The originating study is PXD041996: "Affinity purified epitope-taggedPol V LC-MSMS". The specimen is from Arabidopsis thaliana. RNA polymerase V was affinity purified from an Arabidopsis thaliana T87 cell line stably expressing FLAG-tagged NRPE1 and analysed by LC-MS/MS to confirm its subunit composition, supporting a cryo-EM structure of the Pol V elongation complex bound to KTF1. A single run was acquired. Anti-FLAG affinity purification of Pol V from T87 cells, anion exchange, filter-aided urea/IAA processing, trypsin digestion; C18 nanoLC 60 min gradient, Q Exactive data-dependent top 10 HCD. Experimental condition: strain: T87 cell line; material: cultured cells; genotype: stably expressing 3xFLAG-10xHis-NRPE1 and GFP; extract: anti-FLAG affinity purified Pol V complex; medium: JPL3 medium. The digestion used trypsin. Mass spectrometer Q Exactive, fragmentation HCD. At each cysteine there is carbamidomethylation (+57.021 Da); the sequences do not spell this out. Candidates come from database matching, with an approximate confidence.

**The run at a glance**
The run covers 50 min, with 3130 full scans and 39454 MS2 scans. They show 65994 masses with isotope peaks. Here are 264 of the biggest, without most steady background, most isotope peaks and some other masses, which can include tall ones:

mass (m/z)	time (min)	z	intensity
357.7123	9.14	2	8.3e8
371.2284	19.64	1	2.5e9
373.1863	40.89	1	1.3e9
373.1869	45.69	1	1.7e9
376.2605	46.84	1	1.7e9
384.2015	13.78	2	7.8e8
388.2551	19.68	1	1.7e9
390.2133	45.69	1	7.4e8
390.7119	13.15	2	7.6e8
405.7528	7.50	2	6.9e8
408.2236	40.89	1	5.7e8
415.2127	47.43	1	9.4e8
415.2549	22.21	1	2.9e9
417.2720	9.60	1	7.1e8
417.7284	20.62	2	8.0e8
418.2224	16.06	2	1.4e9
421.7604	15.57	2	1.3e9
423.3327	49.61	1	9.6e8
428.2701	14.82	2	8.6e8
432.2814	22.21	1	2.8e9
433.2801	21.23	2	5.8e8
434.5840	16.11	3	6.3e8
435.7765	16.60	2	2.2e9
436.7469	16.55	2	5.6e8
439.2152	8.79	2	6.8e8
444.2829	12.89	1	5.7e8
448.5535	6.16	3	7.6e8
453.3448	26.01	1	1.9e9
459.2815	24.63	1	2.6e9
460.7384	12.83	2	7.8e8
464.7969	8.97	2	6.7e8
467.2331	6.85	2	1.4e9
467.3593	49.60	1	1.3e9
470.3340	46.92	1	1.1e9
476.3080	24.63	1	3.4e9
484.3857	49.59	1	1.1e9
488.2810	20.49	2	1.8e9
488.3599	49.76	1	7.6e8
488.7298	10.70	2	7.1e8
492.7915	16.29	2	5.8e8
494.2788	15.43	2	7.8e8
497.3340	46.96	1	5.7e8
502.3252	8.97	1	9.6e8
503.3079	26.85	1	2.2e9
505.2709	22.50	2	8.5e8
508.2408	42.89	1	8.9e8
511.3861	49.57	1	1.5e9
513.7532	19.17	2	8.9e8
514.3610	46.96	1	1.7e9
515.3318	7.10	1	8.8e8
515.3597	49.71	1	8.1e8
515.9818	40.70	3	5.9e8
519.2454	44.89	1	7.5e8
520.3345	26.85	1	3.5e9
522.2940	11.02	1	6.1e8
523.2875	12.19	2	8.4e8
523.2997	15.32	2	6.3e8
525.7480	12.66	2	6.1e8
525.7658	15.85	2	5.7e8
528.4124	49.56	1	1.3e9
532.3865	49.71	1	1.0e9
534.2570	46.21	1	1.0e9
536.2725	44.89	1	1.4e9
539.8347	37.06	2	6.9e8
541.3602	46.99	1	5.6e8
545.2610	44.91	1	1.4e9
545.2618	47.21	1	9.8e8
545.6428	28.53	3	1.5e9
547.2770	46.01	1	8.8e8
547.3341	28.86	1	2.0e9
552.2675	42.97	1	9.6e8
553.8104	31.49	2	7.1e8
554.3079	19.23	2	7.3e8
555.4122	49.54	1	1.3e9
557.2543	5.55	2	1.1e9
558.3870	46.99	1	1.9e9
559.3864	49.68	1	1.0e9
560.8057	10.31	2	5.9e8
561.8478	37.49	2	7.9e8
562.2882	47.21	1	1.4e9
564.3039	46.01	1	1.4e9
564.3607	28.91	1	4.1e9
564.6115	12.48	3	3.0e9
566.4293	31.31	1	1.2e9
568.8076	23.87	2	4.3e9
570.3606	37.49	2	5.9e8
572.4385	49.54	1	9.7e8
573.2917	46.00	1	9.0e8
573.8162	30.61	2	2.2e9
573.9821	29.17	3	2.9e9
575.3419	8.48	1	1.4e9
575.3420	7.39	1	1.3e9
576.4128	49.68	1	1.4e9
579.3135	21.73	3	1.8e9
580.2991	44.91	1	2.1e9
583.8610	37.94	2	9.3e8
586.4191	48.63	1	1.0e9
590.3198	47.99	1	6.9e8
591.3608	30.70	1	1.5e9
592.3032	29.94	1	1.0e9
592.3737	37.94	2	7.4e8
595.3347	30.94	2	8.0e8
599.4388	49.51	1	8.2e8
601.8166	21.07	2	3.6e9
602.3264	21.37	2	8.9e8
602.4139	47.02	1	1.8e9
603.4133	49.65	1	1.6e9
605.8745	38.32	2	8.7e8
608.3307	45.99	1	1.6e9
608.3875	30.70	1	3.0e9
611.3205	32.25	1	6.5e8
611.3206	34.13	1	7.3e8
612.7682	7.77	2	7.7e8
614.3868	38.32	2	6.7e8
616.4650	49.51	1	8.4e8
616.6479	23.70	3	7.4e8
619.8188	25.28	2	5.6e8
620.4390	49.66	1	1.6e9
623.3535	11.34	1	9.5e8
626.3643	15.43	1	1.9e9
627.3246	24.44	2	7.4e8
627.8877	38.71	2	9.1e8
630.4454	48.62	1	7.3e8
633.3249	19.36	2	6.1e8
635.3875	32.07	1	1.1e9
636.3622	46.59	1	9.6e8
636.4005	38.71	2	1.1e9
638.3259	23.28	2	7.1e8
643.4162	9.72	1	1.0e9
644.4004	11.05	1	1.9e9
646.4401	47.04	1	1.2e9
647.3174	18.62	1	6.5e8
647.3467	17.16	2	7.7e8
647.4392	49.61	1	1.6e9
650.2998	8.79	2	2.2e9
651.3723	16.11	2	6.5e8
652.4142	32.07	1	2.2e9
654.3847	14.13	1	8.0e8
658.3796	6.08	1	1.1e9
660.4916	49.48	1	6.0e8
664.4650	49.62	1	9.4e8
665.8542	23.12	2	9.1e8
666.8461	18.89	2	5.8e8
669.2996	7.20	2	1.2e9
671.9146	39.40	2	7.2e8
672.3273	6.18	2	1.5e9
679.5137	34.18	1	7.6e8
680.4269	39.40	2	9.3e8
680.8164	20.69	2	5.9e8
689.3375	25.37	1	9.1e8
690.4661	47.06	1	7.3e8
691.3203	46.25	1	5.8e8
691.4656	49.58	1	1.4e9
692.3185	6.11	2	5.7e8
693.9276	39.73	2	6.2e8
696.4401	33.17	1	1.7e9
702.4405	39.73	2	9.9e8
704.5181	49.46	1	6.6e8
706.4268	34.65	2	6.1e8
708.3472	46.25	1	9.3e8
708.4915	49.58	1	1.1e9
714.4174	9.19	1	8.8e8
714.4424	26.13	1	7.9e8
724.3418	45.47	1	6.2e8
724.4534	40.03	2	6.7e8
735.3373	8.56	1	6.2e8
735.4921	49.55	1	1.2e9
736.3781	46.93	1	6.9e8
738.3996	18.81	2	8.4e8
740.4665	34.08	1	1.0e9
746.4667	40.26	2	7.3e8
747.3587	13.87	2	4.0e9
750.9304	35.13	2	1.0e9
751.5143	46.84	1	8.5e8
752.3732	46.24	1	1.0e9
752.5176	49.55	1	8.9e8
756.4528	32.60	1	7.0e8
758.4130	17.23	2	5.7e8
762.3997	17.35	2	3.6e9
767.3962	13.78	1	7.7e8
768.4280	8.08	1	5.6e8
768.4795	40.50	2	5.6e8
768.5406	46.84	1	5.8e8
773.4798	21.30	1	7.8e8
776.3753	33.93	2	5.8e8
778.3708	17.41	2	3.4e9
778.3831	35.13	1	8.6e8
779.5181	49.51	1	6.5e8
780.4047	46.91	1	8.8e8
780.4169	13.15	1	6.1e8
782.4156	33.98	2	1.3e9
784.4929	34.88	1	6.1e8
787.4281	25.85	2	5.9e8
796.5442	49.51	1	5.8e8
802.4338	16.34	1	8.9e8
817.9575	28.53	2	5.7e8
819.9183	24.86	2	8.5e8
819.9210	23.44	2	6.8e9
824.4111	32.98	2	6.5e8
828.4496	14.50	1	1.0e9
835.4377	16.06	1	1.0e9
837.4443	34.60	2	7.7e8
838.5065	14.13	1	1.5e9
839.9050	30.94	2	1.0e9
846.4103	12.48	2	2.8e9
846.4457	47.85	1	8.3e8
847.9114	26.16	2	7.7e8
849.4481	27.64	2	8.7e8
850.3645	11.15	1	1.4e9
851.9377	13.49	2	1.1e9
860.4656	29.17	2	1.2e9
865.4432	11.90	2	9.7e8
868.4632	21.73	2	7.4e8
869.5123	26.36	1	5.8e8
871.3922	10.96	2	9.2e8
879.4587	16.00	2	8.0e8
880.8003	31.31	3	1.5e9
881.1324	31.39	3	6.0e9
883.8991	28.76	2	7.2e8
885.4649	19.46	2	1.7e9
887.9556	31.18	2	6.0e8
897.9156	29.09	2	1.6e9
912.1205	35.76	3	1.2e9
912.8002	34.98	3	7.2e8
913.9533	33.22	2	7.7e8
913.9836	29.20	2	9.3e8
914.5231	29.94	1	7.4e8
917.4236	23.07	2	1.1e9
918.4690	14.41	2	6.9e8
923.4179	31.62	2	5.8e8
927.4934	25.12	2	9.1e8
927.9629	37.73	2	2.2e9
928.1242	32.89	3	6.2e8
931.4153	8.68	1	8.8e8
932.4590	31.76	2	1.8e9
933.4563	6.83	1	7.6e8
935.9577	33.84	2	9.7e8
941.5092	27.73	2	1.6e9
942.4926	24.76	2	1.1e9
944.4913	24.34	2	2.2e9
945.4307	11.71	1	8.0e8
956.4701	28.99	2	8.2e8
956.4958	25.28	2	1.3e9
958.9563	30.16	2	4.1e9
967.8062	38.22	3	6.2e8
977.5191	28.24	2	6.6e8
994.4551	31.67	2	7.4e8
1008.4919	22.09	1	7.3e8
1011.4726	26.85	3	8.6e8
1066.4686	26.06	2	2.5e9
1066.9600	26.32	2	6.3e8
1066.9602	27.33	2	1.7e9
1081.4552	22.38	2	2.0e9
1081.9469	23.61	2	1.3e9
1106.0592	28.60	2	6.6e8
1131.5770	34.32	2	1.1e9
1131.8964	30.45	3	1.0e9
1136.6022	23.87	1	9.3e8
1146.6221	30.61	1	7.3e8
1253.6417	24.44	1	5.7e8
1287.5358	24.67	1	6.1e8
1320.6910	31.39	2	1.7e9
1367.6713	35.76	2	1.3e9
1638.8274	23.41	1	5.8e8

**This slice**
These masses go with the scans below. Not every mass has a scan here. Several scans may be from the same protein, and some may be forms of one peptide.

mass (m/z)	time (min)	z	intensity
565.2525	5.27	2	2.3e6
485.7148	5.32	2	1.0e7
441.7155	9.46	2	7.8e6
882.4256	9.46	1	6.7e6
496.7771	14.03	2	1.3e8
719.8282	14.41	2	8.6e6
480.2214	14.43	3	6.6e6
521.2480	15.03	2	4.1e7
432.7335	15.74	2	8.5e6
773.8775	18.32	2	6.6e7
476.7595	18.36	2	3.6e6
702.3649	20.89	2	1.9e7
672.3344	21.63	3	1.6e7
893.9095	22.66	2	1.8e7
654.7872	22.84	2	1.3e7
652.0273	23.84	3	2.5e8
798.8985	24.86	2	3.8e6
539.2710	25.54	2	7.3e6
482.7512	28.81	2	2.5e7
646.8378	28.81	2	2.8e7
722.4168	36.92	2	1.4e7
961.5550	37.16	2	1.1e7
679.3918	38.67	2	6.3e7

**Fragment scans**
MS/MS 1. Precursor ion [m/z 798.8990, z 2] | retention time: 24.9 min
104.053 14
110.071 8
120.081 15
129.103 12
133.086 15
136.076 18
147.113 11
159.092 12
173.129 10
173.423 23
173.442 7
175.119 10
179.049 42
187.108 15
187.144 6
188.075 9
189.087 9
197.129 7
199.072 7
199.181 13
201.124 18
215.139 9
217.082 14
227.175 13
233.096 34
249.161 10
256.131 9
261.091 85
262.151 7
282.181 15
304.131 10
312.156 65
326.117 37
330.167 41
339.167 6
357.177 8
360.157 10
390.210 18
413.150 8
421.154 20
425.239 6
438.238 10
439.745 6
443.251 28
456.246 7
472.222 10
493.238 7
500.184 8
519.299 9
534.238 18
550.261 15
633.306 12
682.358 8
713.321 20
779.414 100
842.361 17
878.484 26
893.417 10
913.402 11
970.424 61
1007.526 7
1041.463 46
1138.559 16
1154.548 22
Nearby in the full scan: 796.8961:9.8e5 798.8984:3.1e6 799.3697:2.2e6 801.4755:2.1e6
Peak annotations:
| m/z | ion |
|---|---|
| 175.119 | y1 |
| 262.151 | y2 |
| 493.238 | y5 |
| 550.261 | y6 |
| 713.321 | y7 |
| 842.361 | y8 |
| 913.402 | y9 |
| 970.424 | y10 |
| 1041.463 | y11 |
| 1154.548 | y12 |
| 217.082 | b2 |
| 330.167 | b3 |
| 443.251 | b4 |
| 199.072 | b2-H2O |
| 312.156 | b3-H2O |
| 425.239 | b4-H2O |
| 189.087 | a2 |
| 136.076 | imm. Y |
Sequence: DTIILAGAEYGSGSSR (almost certain, 99%)
Protein: Aconitate hydratase 3, mitochondrial (ACO3, Q9SIB9) (or a close relative)

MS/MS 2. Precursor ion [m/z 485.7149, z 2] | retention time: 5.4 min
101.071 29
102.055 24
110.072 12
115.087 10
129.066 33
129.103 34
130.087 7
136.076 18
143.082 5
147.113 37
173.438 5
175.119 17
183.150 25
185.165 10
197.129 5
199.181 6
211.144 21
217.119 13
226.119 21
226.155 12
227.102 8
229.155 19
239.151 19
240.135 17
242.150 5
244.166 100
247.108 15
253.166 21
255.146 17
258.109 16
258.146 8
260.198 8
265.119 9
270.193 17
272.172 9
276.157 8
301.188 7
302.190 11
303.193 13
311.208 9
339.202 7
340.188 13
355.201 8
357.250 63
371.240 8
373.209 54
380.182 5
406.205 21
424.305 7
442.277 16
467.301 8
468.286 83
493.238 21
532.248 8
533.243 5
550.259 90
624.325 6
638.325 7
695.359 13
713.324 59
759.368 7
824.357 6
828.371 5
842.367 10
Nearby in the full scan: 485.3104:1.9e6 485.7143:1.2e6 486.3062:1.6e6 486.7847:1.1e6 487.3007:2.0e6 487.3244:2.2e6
Compared with scan 1, the neutral mass is about 626.37 Da lighter. Shared peaks include scan 1's y1, y5, y6, y7 and y8.
Peak annotations:
| m/z | ion |
|---|---|
| 175.119 | y1 |
| 406.205 | y4 |
| 493.238 | y5 |
| 550.259 | y6 |
| 713.324 | y7 |
| 842.367 | y8 |
| 129.066 | b2 |
| 258.109 | b3 |
| 532.248 | y6-H2O |
| 824.357 | y8-H2O |
| 101.071 | a2 |
| 102.055 | imm. E |
| 136.076 | imm. Y |
Sequence: GAEYGSGSSR (almost certain, 99%)
Protein: Aconitate hydratase 3, mitochondrial (ACO3, Q9SIB9) (or a close relative)

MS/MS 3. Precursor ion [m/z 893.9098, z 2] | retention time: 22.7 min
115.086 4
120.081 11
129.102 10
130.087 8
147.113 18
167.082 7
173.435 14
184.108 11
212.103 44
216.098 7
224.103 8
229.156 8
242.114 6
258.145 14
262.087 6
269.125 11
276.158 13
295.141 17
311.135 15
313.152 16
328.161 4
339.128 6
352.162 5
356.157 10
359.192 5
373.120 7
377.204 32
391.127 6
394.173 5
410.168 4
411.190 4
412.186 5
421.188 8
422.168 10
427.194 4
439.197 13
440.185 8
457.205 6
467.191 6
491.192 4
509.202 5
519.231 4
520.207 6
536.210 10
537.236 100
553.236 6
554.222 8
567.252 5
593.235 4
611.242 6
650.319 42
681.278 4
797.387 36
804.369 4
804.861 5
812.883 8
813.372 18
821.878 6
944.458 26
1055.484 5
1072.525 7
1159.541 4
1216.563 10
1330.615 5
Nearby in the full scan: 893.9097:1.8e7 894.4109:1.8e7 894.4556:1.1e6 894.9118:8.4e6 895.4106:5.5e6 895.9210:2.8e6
Peak annotations:
| m/z | ion |
|---|---|
| 147.113 | y1 |
| 276.158 | y2 |
| 377.204 | y3 |
| 537.236 | y4 |
| 650.319 | y5 |
| 797.387 | y6 |
| 944.458 | y7 |
| 1072.525 | y8 |
| 1159.541 | y9 |
| 1216.563 | y10 |
| 1330.615 | y11 |
| 821.878 | y14²⁺ |
| 242.114 | b3 |
| 356.157 | b4 |
| 457.205 | b5 |
| 129.102 | y1-H2O |
| 130.087 | y1-NH3 |
| 258.145 | y2-H2O |
| 359.192 | y3-H2O |
| 520.207 | y4-NH3 |
| 1055.484 | y8-NH3 |
| 812.883 | y14-H2O²⁺ |
| 813.372 | y14-NH3²⁺ |
| 224.103 | b3-H2O |
| 339.128 | b4-NH3 |
| 439.197 | b5-H2O |
| 553.236 | b6-H2O |
| 554.222 | b6-NH3 |
| 611.242 | b7-NH3 |
| 328.161 | a4 |
| 184.108 | int. PN-CO |
| 212.103 | int. PN |
| 216.098 | int. NT |
| 262.087 | int. CT |
| 269.125 | int. GPN |
| 295.141 | int. PNT-H2O |
| 313.152 | int. PNT |
| 373.120 | int. CTE-H2O |
| 391.127 | int. CTE |
| 421.188 | int. FIC |
| 427.194 | int. PNTN |
| 120.081 | imm. F |
Sequence: SGPNTNGSQFFICTEK (almost certain, 99%)
Protein: Peptidyl-prolyl cis-trans isomerase CYP19-3 (CYP19-3, Q38867)

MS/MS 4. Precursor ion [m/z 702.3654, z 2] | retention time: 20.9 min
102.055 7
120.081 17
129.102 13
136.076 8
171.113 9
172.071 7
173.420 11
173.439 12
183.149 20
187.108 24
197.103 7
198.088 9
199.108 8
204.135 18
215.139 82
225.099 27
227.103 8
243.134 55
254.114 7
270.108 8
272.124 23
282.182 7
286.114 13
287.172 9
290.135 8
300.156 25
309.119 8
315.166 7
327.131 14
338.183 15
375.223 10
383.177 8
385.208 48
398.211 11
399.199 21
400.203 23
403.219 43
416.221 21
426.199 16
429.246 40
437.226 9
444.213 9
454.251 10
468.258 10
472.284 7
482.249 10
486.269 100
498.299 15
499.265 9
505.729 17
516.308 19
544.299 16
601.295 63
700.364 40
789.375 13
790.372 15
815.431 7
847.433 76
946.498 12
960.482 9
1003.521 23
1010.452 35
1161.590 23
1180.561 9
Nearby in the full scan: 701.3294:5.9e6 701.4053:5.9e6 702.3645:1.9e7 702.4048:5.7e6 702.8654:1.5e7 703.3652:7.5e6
Peak annotations:
| m/z | ion |
|---|---|
| 204.135 | y2 |
| 429.246 | y5 |
| 486.269 | y6 |
| 601.295 | y7 |
| 700.364 | y8 |
| 847.433 | y9 |
| 946.498 | y10 |
| 1003.521 | y11 |
| 1161.590 | y13 |
| 243.134 | b2 |
| 300.156 | b3 |
| 129.102 | y1-H2O |
| 187.108 | y2-NH3 |
| 315.166 | y4-NH3 |
| 215.139 | a2 |
| 270.108 | int. DGP |
| 272.124 | int. VDG |
| 327.131 | int. DGPG |
| 102.055 | imm. E |
| 120.081 | imm. F |
Sequence: IEGTGVFVDGPGAGK (almost certain, 99%)
Protein: Glyceraldehyde-3-phosphate dehydrogenase GAPB, chloroplastic (GAPB, P25857)

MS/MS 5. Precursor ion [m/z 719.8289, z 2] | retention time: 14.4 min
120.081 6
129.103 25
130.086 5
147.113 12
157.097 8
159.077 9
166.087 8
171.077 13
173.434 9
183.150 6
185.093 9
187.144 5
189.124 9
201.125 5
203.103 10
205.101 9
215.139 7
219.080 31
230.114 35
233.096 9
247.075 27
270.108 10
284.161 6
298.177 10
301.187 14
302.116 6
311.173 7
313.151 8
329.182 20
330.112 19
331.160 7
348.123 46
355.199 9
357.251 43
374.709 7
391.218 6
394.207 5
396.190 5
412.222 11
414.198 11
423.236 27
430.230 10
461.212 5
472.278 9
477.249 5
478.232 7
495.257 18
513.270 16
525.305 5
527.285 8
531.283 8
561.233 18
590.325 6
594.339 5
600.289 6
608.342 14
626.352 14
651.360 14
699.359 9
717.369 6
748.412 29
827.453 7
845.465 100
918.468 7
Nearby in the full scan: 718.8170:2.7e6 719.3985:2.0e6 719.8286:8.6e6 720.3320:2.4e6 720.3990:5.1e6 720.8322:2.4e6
Peak annotations:
| m/z | ion |
|---|---|
| 147.113 | y1 |
| 594.339 | y5 |
| 651.360 | y6 |
| 748.412 | y7 |
| 374.709 | y7²⁺ |
| 845.465 | y8 |
| 423.236 | y8²⁺ |
| 247.075 | b2 |
| 348.123 | b3 |
| 129.103 | y1-H2O |
| 130.086 | y1-NH3 |
| 330.112 | b3-H2O |
| 219.080 | a2 |
| 600.289 | int. PPGPHN |
Sequence: DMTMDPPGPHNVK (almost certain, 99%)
Protein: Aconitate hydratase 3, mitochondrial (ACO3, Q9SIB9)

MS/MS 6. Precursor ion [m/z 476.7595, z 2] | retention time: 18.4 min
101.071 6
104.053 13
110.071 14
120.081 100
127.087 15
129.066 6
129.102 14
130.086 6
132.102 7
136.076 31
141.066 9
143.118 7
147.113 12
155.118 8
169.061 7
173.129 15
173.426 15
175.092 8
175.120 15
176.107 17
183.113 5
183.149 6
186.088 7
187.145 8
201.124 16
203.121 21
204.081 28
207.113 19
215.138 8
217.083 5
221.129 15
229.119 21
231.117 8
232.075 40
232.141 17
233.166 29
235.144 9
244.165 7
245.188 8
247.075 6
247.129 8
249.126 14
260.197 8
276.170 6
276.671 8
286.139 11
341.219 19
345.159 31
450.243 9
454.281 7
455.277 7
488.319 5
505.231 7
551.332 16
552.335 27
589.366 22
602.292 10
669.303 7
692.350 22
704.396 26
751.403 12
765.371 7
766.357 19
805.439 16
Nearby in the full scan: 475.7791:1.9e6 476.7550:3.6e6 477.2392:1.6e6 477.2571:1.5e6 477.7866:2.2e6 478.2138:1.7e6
Peak annotations:
| m/z | ion |
|---|---|
| 175.120 | y1 |
| 488.319 | y4 |
| 589.366 | y5 |
| 704.396 | y6 |
| 805.439 | y7 |
| 249.126 | b2 |
| 231.117 | b2-H2O |
| 221.129 | a2 |
| 120.081 | imm. F |
Sequence: FTDTSLIR (almost certain, 99%)
Protein: Protein ABCI7, chloroplastic (ABCI7, Q9LQK7)

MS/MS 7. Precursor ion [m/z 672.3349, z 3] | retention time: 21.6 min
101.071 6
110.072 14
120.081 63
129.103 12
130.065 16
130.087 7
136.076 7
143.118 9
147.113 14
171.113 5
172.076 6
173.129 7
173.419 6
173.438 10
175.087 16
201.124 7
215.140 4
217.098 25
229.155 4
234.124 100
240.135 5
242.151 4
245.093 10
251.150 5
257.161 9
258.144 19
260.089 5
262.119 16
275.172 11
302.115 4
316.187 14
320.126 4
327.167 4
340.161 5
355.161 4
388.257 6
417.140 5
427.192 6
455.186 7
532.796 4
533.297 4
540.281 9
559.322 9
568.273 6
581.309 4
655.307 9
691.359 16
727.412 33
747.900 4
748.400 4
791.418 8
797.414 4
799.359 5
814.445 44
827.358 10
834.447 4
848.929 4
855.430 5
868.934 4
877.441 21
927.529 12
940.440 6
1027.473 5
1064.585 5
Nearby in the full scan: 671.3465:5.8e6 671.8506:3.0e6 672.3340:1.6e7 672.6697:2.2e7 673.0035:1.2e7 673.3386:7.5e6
Peak annotations:
| m/z | ion |
|---|---|
| 147.113 | y1 |
| 275.172 | y2 |
| 388.257 | y3 |
| 559.322 | y5 |
| 727.412 | y7 |
| 814.445 | y8 |
| 927.529 | y9 |
| 1064.585 | y10 |
| 532.796 | y10²⁺ |
| 691.359 | y13²⁺ |
| 747.900 | y14²⁺ |
| 791.418 | y15²⁺ |
| 848.929 | y16²⁺ |
| 877.441 | y17²⁺ |
| 262.119 | b2 |
| 129.103 | y1-H2O |
| 130.087 | y1-NH3 |
| 257.161 | y2-H2O |
| 258.144 | y2-NH3 |
| 797.414 | y8-NH3 |
| 581.309 | y11-H2O²⁺ |
| 868.934 | y17-NH3²⁺ |
| 245.093 | b2-NH3 |
| 302.115 | b3-NH3 |
| 417.140 | b4-NH3 |
| 234.124 | a2 |
| 173.129 | int. SI-CO |
| 201.124 | int. SI |
| 215.140 | int. IT |
| 242.151 | int. IQ |
| 251.150 | int. HI |
| 260.089 | int. GDS |
| 316.187 | int. ITT |
| 320.126 | int. FGD |
| 340.161 | int. PAGN |
| 455.186 | int. TTDH |
| 101.071 | imm. Q |
| 110.072 | imm. H |
| 120.081 | imm. F |
| 533.297 | y10²⁺ iso1 |
| 748.400 | y14²⁺ iso1 |
Sequence: NFGDSITTDHISPAGNIQK (almost certain, 99%)
Protein: Aconitate hydratase 3, mitochondrial (ACO3, Q9SIB9)

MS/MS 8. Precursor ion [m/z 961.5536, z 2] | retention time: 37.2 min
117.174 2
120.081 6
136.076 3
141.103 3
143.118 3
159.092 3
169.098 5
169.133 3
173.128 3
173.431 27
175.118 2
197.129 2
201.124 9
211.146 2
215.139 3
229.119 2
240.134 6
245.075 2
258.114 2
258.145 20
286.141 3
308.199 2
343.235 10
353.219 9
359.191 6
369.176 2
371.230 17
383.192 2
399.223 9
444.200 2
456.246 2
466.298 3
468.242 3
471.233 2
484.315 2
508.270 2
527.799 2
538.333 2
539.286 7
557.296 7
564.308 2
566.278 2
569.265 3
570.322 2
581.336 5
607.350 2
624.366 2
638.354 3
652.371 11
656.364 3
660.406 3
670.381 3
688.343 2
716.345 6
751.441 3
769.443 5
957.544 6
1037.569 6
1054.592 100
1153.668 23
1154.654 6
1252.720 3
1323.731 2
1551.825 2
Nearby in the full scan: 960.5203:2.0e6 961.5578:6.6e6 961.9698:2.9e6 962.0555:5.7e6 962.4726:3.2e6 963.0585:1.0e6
Peak annotations:
| m/z | ion |
|---|---|
| 175.118 | y1 |
| 660.406 | y6 |
| 957.544 | y9 |
| 1054.592 | y10 |
| 527.799 | y10²⁺ |
| 1153.668 | y11 |
| 1252.720 | y12 |
| 201.124 | b2 |
| 258.145 | b3 |
| 371.230 | b4 |
| 484.315 | b5 |
| 670.381 | b7 |
| 769.443 | b8 |
| 1037.569 | y10-NH3 |
| 240.134 | b3-H2O |
| 353.219 | b4-H2O |
| 466.298 | b5-H2O |
| 581.336 | b6-H2O |
| 652.371 | b7-H2O |
| 751.441 | b8-H2O |
| 173.128 | a2 |
| 343.235 | a4 |
| 141.103 | int. PA-CO |
| 169.098 | int. PA |
| 169.133 | int. VP-CO |
| 197.129 | int. VP |
| 229.119 | int. ID |
| 286.141 | int. DAV |
| 399.223 | int. GLID |
| 607.350 | int. PPAELV |
Sequence: SLGLIDAVVPPAELVTTAR (almost certain, 99%)
Protein: Peroxisomal fatty acid beta-oxidation multifunctional protein MFP2 (MFP2, Q9ZPI5)

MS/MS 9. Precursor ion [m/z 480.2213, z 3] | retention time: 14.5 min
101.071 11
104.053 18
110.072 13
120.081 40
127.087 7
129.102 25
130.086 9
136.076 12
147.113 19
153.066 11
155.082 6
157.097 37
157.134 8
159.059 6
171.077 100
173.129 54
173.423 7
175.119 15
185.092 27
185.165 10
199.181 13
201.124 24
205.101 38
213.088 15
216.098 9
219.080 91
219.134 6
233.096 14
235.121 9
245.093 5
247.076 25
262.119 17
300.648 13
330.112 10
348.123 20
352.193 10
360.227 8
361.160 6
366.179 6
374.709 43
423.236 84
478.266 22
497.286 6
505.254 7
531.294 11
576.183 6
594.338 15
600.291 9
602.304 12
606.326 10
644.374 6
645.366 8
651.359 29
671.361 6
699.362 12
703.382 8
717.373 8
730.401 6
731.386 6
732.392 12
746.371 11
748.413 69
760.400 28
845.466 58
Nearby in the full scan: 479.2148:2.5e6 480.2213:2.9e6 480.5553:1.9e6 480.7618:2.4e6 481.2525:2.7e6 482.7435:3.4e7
The same neutral mass as scan 5, at another charge and at about the same time. Recurring here: that scan's b3, y1, y5, y6, y7, y7²⁺, y8 and y8²⁺.
Peak annotations:
| m/z | ion |
|---|---|
| 147.113 | y1 |
| 360.227 | y3 |
| 497.286 | y4 |
| 594.338 | y5 |
| 651.359 | y6 |
| 748.413 | y7 |
| 374.709 | y7²⁺ |
| 845.466 | y8 |
| 423.236 | y8²⁺ |
| 247.076 | b2 |
| 348.123 | b3 |
| 129.102 | y1-H2O |
| 130.086 | y1-NH3 |
| 731.386 | y7-NH3 |
| 330.112 | b3-H2O |
| 576.183 | b5-H2O |
| 219.080 | a2 |
| 127.087 | int. PG-CO |
| 155.082 | int. PG |
| 185.092 | int. DP-CO |
| 205.101 | int. MT-CO |
| 213.088 | int. DP |
| 233.096 | int. MT |
| 235.121 | int. PH |
| 600.291 | int. PPGPHN |
| 602.304 | int. PGPHNV |
| 104.053 | imm. M |
| 110.072 | imm. H |
Sequence: DMTMDPPGPHNVK (almost certain, 99%)
Protein: Aconitate hydratase 3, mitochondrial (ACO3, Q9SIB9)

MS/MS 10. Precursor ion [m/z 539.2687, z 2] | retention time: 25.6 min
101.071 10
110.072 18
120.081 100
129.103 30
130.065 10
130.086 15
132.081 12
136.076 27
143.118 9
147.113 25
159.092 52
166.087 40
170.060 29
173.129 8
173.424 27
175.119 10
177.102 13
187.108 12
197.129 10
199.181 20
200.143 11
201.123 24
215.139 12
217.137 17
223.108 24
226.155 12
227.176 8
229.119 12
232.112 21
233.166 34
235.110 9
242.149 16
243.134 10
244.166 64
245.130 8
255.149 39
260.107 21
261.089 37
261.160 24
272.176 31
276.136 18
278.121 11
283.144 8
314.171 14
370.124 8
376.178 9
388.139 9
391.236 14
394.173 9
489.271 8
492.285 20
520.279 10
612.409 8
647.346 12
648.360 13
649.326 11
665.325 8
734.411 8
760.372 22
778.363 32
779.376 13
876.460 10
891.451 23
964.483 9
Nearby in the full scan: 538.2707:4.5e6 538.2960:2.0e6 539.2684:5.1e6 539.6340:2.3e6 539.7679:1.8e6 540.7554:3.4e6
Peak annotations:
| m/z | ion |
|---|---|
| 147.113 | y1 |
| 244.166 | y2 |
| 391.236 | y3 |
| 520.279 | y4 |
| 649.326 | y5 |
| 778.363 | y6 |
| 891.451 | y7 |
| 129.103 | y1-H2O |
| 130.086 | y1-NH3 |
| 226.155 | y2-H2O |
| 272.176 | a2 |
| 370.124 | int. EEE-H2O |
| 388.139 | int. EEE |
| 120.081 | imm. F |
| 159.092 | imm. W |
Sequence: WLEEEFPK (almost certain, 99%)
Protein: Purple acid phosphatase 10 (PAP10, Q9SIV9)

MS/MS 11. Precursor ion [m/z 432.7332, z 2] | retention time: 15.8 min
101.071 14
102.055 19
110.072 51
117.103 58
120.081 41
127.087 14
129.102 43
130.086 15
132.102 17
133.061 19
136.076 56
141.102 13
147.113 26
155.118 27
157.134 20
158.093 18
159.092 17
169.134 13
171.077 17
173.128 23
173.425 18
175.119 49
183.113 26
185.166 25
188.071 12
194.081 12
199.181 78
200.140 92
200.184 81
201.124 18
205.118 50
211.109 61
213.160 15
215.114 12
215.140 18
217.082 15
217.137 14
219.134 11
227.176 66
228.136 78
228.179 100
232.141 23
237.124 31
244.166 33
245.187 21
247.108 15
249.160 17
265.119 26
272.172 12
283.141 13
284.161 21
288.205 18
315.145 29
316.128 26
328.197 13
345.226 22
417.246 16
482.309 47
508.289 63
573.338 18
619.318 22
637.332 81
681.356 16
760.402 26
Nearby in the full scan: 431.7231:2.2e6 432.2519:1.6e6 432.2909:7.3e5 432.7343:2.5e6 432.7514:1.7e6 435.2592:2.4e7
Peak annotations:
| m/z | ion |
|---|---|
| 175.119 | y1 |
| 232.141 | y2 |
| 345.226 | y3 |
| 508.289 | y4 |
| 637.332 | y5 |
| 228.136 | b2 |
| 158.093 | y1-NH3 |
| 215.114 | y2-NH3 |
| 328.197 | y3-NH3 |
| 619.318 | y5-H2O |
| 211.109 | b2-NH3 |
| 200.140 | a2 |
| 102.055 | imm. E |
| 136.076 | imm. Y |
Sequence: NLEYLGR (almost certain, 99%)
Protein: Aconitate hydratase 3, mitochondrial (ACO3, Q9SIB9) (or a close relative)

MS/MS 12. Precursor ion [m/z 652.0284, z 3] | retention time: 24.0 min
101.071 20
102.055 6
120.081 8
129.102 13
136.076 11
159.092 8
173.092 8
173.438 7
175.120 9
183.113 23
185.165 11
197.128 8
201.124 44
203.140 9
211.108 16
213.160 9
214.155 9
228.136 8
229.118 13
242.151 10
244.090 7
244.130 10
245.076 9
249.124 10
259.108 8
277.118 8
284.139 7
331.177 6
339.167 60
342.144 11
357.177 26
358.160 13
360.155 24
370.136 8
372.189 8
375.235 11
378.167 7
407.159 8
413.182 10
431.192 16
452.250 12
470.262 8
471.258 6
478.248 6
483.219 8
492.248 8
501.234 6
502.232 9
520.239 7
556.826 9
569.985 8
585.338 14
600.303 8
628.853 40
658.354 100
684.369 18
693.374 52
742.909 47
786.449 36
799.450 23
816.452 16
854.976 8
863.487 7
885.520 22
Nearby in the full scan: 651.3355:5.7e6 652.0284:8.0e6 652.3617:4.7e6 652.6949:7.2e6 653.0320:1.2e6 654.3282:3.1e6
Peak annotations: no ion series assigned
Sequence: no peptide assigned

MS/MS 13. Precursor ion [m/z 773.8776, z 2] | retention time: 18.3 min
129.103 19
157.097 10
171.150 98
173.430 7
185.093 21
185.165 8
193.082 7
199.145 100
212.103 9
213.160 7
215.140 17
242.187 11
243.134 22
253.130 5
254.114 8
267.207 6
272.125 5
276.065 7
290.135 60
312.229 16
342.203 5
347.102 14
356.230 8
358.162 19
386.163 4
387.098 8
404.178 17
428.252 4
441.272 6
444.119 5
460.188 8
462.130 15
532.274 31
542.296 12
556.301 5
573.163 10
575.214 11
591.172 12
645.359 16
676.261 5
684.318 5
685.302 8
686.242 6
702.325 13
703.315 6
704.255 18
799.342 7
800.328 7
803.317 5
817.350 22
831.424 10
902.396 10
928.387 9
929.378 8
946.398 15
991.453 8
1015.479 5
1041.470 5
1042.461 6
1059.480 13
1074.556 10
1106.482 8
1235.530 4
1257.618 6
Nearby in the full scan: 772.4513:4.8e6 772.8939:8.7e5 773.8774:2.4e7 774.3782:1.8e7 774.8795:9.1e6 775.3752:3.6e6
Peak annotations:
| m/z | ion |
|---|---|
| 193.082 | y2 |
| 290.135 | y3 |
| 404.178 | y4 |
| 532.274 | y5 |
| 645.359 | y6 |
| 831.424 | y8 |
| 991.453 | y9 |
| 1106.482 | y10 |
| 1235.530 | y11 |
| 199.145 | b2 |
| 312.229 | b3 |
| 441.272 | b4 |
| 556.301 | b5 |
| 902.396 | b8 |
| 1015.479 | b9 |
| 1257.618 | b11 |
| 272.125 | y3-H2O |
| 171.150 | a2 |
| 157.097 | int. PS-CO |
| 185.093 | int. PS |
| 185.165 | int. VI-CO |
| 212.103 | int. NP |
| 213.160 | int. VI |
| 215.140 | int. IE-CO |
| 242.187 | int. LK |
| 243.134 | int. IE |
| 276.065 | int. DC |
| 342.203 | int. VIE |
| 347.102 | int. CGE |
| 356.230 | int. LKN |
| 358.162 | int. IED |
| 428.252 | int. GELK |
| 460.188 | int. CGEL |
| 462.130 | int. EDCG |
Sequence: VVIEDCGELKNPSS (almost certain, 99%)
Protein: Peptidyl-prolyl cis-trans isomerase CYP19-3 (CYP19-3, Q38867)

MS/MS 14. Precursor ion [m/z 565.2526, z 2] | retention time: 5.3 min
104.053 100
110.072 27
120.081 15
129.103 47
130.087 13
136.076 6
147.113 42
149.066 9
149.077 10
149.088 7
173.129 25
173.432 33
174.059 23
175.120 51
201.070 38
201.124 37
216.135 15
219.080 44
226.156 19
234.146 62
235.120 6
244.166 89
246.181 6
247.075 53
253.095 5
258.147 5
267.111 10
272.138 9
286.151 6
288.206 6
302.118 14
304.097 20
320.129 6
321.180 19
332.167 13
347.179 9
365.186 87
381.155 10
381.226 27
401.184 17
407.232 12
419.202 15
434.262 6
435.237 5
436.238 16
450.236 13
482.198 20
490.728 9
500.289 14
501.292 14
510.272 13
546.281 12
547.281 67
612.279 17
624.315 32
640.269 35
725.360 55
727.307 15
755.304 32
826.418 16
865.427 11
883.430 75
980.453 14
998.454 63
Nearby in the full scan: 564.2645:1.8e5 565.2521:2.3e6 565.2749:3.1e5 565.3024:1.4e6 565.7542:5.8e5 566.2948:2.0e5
Peak annotations:
| m/z | ion |
|---|---|
| 147.113 | y1 |
| 244.166 | y2 |
| 381.226 | y3 |
| 510.272 | y4 |
| 624.315 | y5 |
| 725.360 | y6 |
| 826.418 | y7 |
| 883.430 | y8 |
| 998.454 | y9 |
| 247.075 | b2 |
| 304.097 | b3 |
| 129.103 | y1-H2O |
| 130.087 | y1-NH3 |
| 226.156 | y2-H2O |
| 865.427 | y8-H2O |
| 980.453 | y9-H2O |
| 490.728 | y9-H2O²⁺ |
| 219.080 | a2 |
| 235.120 | int. HP |
| 267.111 | int. EH |
| 381.155 | int. NEH |
| 482.198 | int. TNEH |
| 104.053 | imm. M |
| 110.072 | imm. H |
Sequence: MDGTTNEHPK (almost certain, 99%)
Protein: Protein disulfide isomerase-like 1-4 (PDIL1-4, Q9FF55)

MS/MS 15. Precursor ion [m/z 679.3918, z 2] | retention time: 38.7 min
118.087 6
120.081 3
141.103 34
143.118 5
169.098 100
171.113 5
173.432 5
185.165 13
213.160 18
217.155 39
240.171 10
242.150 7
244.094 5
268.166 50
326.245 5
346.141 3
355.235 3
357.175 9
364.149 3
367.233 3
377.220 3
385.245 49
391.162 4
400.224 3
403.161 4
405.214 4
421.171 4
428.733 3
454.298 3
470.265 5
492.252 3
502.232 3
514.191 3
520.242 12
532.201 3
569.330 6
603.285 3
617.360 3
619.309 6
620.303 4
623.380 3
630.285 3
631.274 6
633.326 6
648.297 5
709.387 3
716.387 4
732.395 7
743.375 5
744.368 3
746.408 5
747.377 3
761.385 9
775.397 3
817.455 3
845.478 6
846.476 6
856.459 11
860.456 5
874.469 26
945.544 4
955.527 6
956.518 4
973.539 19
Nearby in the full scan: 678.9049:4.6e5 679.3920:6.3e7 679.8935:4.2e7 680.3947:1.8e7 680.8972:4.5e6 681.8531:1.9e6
Peak annotations:
| m/z | ion |
|---|---|
| 118.087 | y1 |
| 217.155 | y2 |
| 385.245 | y4 |
| 213.160 | b2 |
| 326.245 | b3 |
| 569.330 | b5 |
| 874.469 | b8 |
| 973.539 | b9 |
| 367.233 | y4-H2O |
| 856.459 | b8-H2O |
| 955.527 | b9-H2O |
| 956.518 | b9-NH3 |
| 185.165 | a2 |
| 846.476 | a8 |
| 945.544 | a9 |
| 268.166 | int. VPA |
| 346.141 | int. DFT-H2O |
| 355.235 | int. LLQ |
| 357.175 | int. LQD |
| 364.149 | int. DFT |
| 391.162 | int. QDF |
| 405.214 | int. FTGV |
| 421.171 | int. DFTG |
| 470.265 | int. LLQD |
| 120.081 | imm. F |
Sequence: VLLQDFTGVPAVV (almost certain, 99%)
Protein: Aconitate hydratase 3, mitochondrial (ACO3, Q9SIB9) (or a close relative)

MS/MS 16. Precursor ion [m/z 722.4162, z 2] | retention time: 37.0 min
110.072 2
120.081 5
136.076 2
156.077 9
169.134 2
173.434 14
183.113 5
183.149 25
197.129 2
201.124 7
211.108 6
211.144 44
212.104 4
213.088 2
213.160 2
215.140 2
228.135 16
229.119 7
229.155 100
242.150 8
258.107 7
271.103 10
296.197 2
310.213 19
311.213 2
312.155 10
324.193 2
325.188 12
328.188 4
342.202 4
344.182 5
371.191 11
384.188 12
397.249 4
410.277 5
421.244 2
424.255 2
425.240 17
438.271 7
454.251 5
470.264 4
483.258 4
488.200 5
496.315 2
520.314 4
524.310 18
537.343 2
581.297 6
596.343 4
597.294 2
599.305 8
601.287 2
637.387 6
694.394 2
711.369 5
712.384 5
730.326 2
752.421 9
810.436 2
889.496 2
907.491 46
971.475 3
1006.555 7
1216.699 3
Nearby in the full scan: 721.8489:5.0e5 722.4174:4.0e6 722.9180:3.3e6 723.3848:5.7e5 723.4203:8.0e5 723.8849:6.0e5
Peak annotations:
| m/z | ion |
|---|---|
| 156.077 | y1 |
| 271.103 | y2 |
| 384.188 | y3 |
| 483.258 | y4 |
| 596.343 | y5 |
| 711.369 | y6 |
| 810.436 | y7 |
| 907.491 | y8 |
| 454.251 | y8²⁺ |
| 1006.555 | y9 |
| 1216.699 | y11 |
| 228.135 | b2 |
| 325.188 | b3 |
| 438.271 | b4 |
| 537.343 | b5 |
| 211.108 | b2-NH3 |
| 421.244 | b4-NH3 |
| 520.314 | b5-NH3 |
| 410.277 | a4 |
| 296.197 | int. VPV |
| 310.213 | int. PLV |
| 312.155 | int. PVD |
| 328.188 | int. VDL |
| 424.255 | int. NPLV |
| 425.240 | int. PVDL |
| 524.310 | int. PVDLV |
| 110.072 | imm. H |
Sequence: INPLVPVDLVIDH (almost certain, 99%)
Protein: Aconitate hydratase 3, mitochondrial (ACO3, Q9SIB9) (or a close relative)

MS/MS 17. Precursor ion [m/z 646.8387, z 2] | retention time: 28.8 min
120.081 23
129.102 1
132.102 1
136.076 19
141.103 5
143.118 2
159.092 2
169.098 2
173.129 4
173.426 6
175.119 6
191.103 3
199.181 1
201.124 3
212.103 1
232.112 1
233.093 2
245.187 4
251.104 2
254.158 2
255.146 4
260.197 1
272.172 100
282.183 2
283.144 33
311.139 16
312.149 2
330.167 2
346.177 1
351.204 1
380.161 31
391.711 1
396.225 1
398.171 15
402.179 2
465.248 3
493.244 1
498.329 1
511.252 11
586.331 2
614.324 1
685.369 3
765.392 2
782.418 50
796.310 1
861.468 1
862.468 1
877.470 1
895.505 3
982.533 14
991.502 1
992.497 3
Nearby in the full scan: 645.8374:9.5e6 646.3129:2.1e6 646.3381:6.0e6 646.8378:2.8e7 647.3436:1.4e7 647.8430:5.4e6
Peak annotations:
| m/z | ion |
|---|---|
| 175.119 | y1 |
| 272.172 | y2 |
| 614.324 | y5 |
| 685.369 | y6 |
| 782.418 | y7 |
| 391.711 | y7²⁺ |
| 895.505 | y8 |
| 982.533 | y9 |
| 311.139 | b2 |
| 398.171 | b3 |
| 511.252 | b4 |
| 255.146 | y2-NH3 |
| 765.392 | y7-NH3 |
| 380.161 | b3-H2O |
| 493.244 | b4-H2O |
| 283.144 | a2 |
| 141.103 | int. PA-CO |
| 169.098 | int. PA |
| 173.129 | int. SL-CO |
| 201.124 | int. SL |
| 233.093 | int. YS-H2O |
| 251.104 | int. YS |
| 282.183 | int. LPA |
| 396.225 | int. PALN |
| 120.081 | imm. F |
| 136.076 | imm. Y |
Sequence: FYSLPALNDPR (almost certain, 99%)
Protein: Aconitate hydratase 3, mitochondrial (ACO3, Q9SIB9)

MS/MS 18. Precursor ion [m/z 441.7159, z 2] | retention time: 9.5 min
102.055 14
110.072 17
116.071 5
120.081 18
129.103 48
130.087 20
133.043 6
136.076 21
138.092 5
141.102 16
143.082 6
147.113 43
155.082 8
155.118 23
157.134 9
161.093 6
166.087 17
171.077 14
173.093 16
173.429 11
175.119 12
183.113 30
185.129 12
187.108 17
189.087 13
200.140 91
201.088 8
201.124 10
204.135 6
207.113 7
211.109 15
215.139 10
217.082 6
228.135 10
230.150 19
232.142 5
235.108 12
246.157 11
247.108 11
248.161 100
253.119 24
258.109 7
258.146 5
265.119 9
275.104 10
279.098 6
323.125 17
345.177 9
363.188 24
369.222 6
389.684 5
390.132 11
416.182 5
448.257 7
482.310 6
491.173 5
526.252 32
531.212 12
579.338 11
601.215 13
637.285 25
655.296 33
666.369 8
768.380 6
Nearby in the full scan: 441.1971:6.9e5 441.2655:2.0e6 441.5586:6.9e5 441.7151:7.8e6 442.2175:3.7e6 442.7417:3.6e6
Peak annotations:
| m/z | ion |
|---|---|
| 147.113 | y1 |
| 248.161 | y2 |
| 363.188 | y3 |
| 526.252 | y4 |
| 655.296 | y5 |
| 768.380 | y6 |
| 228.135 | b2 |
| 129.103 | y1-H2O |
| 130.087 | y1-NH3 |
| 230.150 | y2-H2O |
| 345.177 | y3-H2O |
| 637.285 | y5-H2O |
| 211.109 | b2-NH3 |
| 200.140 | a2 |
| 189.087 | int. DT-CO |
| 217.082 | int. DT |
| 279.098 | int. YD |
| 102.055 | imm. E |
| 136.076 | imm. Y |
Sequence: NLEYDTK (almost certain, 99%)
Protein: Purple acid phosphatase 10 (PAP10, Q9SIV9)

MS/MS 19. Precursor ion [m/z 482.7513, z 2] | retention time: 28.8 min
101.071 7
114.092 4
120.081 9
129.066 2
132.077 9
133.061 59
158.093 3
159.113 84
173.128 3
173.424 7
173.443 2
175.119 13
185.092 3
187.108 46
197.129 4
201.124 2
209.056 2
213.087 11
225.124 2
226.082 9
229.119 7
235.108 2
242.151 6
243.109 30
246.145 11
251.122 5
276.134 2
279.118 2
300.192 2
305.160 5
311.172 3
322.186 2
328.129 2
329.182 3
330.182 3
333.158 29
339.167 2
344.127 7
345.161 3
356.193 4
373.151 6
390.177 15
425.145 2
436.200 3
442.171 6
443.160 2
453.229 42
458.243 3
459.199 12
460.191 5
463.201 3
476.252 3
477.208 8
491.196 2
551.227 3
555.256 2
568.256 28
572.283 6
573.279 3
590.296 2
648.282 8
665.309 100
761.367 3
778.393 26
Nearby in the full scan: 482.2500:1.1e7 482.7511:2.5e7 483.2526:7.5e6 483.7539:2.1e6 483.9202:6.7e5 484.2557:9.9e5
Peak annotations:
| m/z | ion |
|---|---|
| 175.119 | y1 |
| 322.186 | y2 |
| 453.229 | y3 |
| 568.256 | y4 |
| 665.309 | y5 |
| 333.158 | y5²⁺ |
| 778.393 | y6 |
| 187.108 | b2 |
| 300.192 | b3 |
| 158.093 | y1-NH3 |
| 305.160 | y2-NH3 |
| 436.200 | y3-NH3 |
| 551.227 | y4-NH3 |
| 648.282 | y5-NH3 |
| 761.367 | y6-NH3 |
| 159.113 | a2 |
| 185.092 | int. PD-CO |
| 213.087 | int. PD |
| 251.122 | int. MF-CO |
| 279.118 | int. MF |
| 344.127 | int. PDM |
| 491.196 | int. PDMF |
| 120.081 | imm. F |
Sequence: SVLPDMFR (almost certain, 99%)
Protein: Aconitate hydratase 3, mitochondrial (ACO3, Q9SIB9)

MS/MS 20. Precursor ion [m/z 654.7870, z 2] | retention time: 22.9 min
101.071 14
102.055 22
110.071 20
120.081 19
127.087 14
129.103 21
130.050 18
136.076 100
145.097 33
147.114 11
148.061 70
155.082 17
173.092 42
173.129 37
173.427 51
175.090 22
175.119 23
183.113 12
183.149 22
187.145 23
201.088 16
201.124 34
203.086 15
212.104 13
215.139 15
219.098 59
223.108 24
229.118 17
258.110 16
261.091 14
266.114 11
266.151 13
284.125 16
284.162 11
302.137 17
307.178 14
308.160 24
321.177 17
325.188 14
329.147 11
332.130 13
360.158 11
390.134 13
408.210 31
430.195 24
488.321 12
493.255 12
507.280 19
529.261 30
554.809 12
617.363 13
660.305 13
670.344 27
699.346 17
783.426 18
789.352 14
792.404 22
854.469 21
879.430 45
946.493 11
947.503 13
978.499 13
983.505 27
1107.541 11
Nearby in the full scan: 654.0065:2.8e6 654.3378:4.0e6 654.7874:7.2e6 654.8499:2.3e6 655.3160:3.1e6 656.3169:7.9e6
Peak annotations:
| m/z | ion |
|---|---|
| 148.061 | y1 |
| 219.098 | y2 |
| 173.092 | b2 |
| 302.137 | b3 |
| 430.195 | b4 |
| 529.261 | b5 |
| 660.305 | b6 |
| 789.352 | b7 |
| 130.050 | y1-H2O |
| 201.088 | y2-H2O |
| 155.082 | b2-H2O |
| 284.125 | b3-H2O |
| 145.097 | a2 |
| 329.147 | int. AEQ |
| 360.158 | int. VME |
| 390.134 | int. MEE |
| 101.071 | imm. Q |
| 102.055 | imm. E |
Sequence: TAEQVMEEATAE (almost certain, 99%)
Protein: Proteasome subunit beta type-5-A (PBE1, O23717)

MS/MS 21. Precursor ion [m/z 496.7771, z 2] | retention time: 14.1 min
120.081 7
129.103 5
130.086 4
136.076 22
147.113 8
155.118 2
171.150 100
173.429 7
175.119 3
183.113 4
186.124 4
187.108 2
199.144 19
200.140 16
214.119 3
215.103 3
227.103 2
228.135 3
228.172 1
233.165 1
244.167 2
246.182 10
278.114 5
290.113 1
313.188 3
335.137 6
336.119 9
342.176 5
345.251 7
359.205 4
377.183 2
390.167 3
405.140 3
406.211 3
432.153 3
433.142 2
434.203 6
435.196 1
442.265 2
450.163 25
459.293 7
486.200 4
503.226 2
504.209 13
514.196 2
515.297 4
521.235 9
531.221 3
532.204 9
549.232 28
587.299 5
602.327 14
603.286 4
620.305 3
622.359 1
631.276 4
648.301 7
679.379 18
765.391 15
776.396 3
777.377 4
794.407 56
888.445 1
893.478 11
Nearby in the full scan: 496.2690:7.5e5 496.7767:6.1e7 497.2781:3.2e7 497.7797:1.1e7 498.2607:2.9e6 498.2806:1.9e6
Peak annotations:
| m/z | ion |
|---|---|
| 147.113 | y1 |
| 246.182 | y2 |
| 345.251 | y3 |
| 459.293 | y4 |
| 622.359 | y5 |
| 679.379 | y6 |
| 794.407 | y7 |
| 893.478 | y8 |
| 199.144 | b2 |
| 648.301 | b6 |
| 129.103 | y1-H2O |
| 130.086 | y1-NH3 |
| 228.172 | y2-H2O |
| 442.265 | y4-NH3 |
| 776.396 | y7-H2O |
| 777.377 | y7-NH3 |
| 631.276 | b6-NH3 |
| 171.150 | a2 |
| 620.305 | a6 |
| 186.124 | int. NV-CO |
| 187.108 | int. VD-CO |
| 214.119 | int. NV |
| 215.103 | int. VD |
| 278.114 | int. YN |
| 313.188 | int. NVV |
| 335.137 | int. GYN |
| 336.119 | int. DGY |
| 377.183 | int. YNV |
| 434.203 | int. GYNV |
| 450.163 | int. DGYN |
| 136.076 | imm. Y |
Sequence: VVDGYNVVK (almost certain, 99%)
Protein: Peptidyl-prolyl cis-trans isomerase CYP19-3 (CYP19-3, Q38867)

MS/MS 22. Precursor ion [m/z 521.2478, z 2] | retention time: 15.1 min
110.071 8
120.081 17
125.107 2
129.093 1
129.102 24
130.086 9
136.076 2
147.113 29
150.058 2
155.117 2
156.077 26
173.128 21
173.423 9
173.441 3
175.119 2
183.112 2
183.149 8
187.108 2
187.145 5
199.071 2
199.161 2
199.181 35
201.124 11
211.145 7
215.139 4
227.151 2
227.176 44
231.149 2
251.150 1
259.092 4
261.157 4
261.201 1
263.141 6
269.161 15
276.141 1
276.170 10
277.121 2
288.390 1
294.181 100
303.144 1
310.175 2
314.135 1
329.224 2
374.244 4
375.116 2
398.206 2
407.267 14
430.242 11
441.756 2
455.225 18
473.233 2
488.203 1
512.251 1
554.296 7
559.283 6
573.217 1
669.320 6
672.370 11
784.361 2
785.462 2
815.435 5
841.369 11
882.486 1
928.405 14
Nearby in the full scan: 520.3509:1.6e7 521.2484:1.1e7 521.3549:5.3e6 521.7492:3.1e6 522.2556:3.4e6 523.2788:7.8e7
Peak annotations:
| m/z | ion |
|---|---|
| 156.077 | y1 |
| 269.161 | y2 |
| 398.206 | y3 |
| 455.225 | y4 |
| 554.296 | y5 |
| 669.320 | y6 |
| 841.369 | y8 |
| 928.405 | y9 |
| 201.124 | b2 |
| 488.203 | b5 |
| 251.150 | y2-H2O |
| 183.112 | b2-H2O |
| 173.128 | a2 |
| 375.116 | int. SGDD |
| 110.071 | imm. H |
Sequence: LSGDDVGELH (almost certain, 99%)
Protein: Proteasome subunit beta type-5-A (PBE1, O23717) (or a close relative)

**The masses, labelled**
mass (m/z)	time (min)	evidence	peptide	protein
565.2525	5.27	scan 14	MDGTTNEHPK	PDIL1-4
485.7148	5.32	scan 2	GAEYGSGSSR	ACO3 (or a close relative)
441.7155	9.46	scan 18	NLEYDTK	PAP10
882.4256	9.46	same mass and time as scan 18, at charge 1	NLEYDTK	PAP10
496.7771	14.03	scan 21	VVDGYNVVK	CYP19-3
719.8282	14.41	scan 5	DMTMDPPGPHNVK	ACO3
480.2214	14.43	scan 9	DMTMDPPGPHNVK	ACO3
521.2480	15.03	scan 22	LSGDDVGELH	PBE1 (or a close relative)
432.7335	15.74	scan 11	NLEYLGR	ACO3 (or a close relative)
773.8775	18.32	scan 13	VVIEDCGELKNPSS	CYP19-3
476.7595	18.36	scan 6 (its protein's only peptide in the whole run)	FTDTSLIR	ABCI7 (rests on one peptide)
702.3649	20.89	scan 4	IEGTGVFVDGPGAGK	GAPB
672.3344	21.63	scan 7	NFGDSITTDHISPAGNIQK	ACO3
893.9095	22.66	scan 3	SGPNTNGSQFFICTEK	CYP19-3
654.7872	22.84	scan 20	TAEQVMEEATAE	PBE1
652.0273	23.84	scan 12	unknown	-
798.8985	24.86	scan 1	DTIILAGAEYGSGSSR	ACO3 (or a close relative)
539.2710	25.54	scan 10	WLEEEFPK	PAP10
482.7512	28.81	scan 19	SVLPDMFR	ACO3
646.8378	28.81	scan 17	FYSLPALNDPR	ACO3
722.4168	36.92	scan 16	INPLVPVDLVIDH	ACO3 (or a close relative)
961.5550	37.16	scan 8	SLGLIDAVVPPAELVTTAR	MFP2
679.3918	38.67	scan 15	VLLQDFTGVPAVV	ACO3 (or a close relative)

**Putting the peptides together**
- Scans 1, 2, 5, 7, 9, 11, 15, 16, 17 and 19: 9 peptides of Aconitate hydratase 3, mitochondrial (ACO3, Q9SIB9). These scans cover residues 117-127, 179-191, 210-222, 277-283, 699-706, 747-759, 766-784 and 862-877 of its 990 residues. 5 of the peptides could also come from a close relative.
- Scans 3, 13 and 21: 3 peptides of Peptidyl-prolyl cis-trans isomerase CYP19-3 (CYP19-3, Q38867). These scans cover residues 110-125, 139-147 and 163-176 of its 176 residues.
- Scans 10 and 18: 2 peptides of Purple acid phosphatase 10 (PAP10, Q9SIV9). These scans cover residues 126-132 and 297-304 of its 468 residues.
- Scans 20 and 22: 2 peptides of Proteasome subunit beta type-5-A (PBE1, O23717). These scans cover residues 244-253 and 263-274 of its 274 residues. 1 of the peptides could also come from a close relative.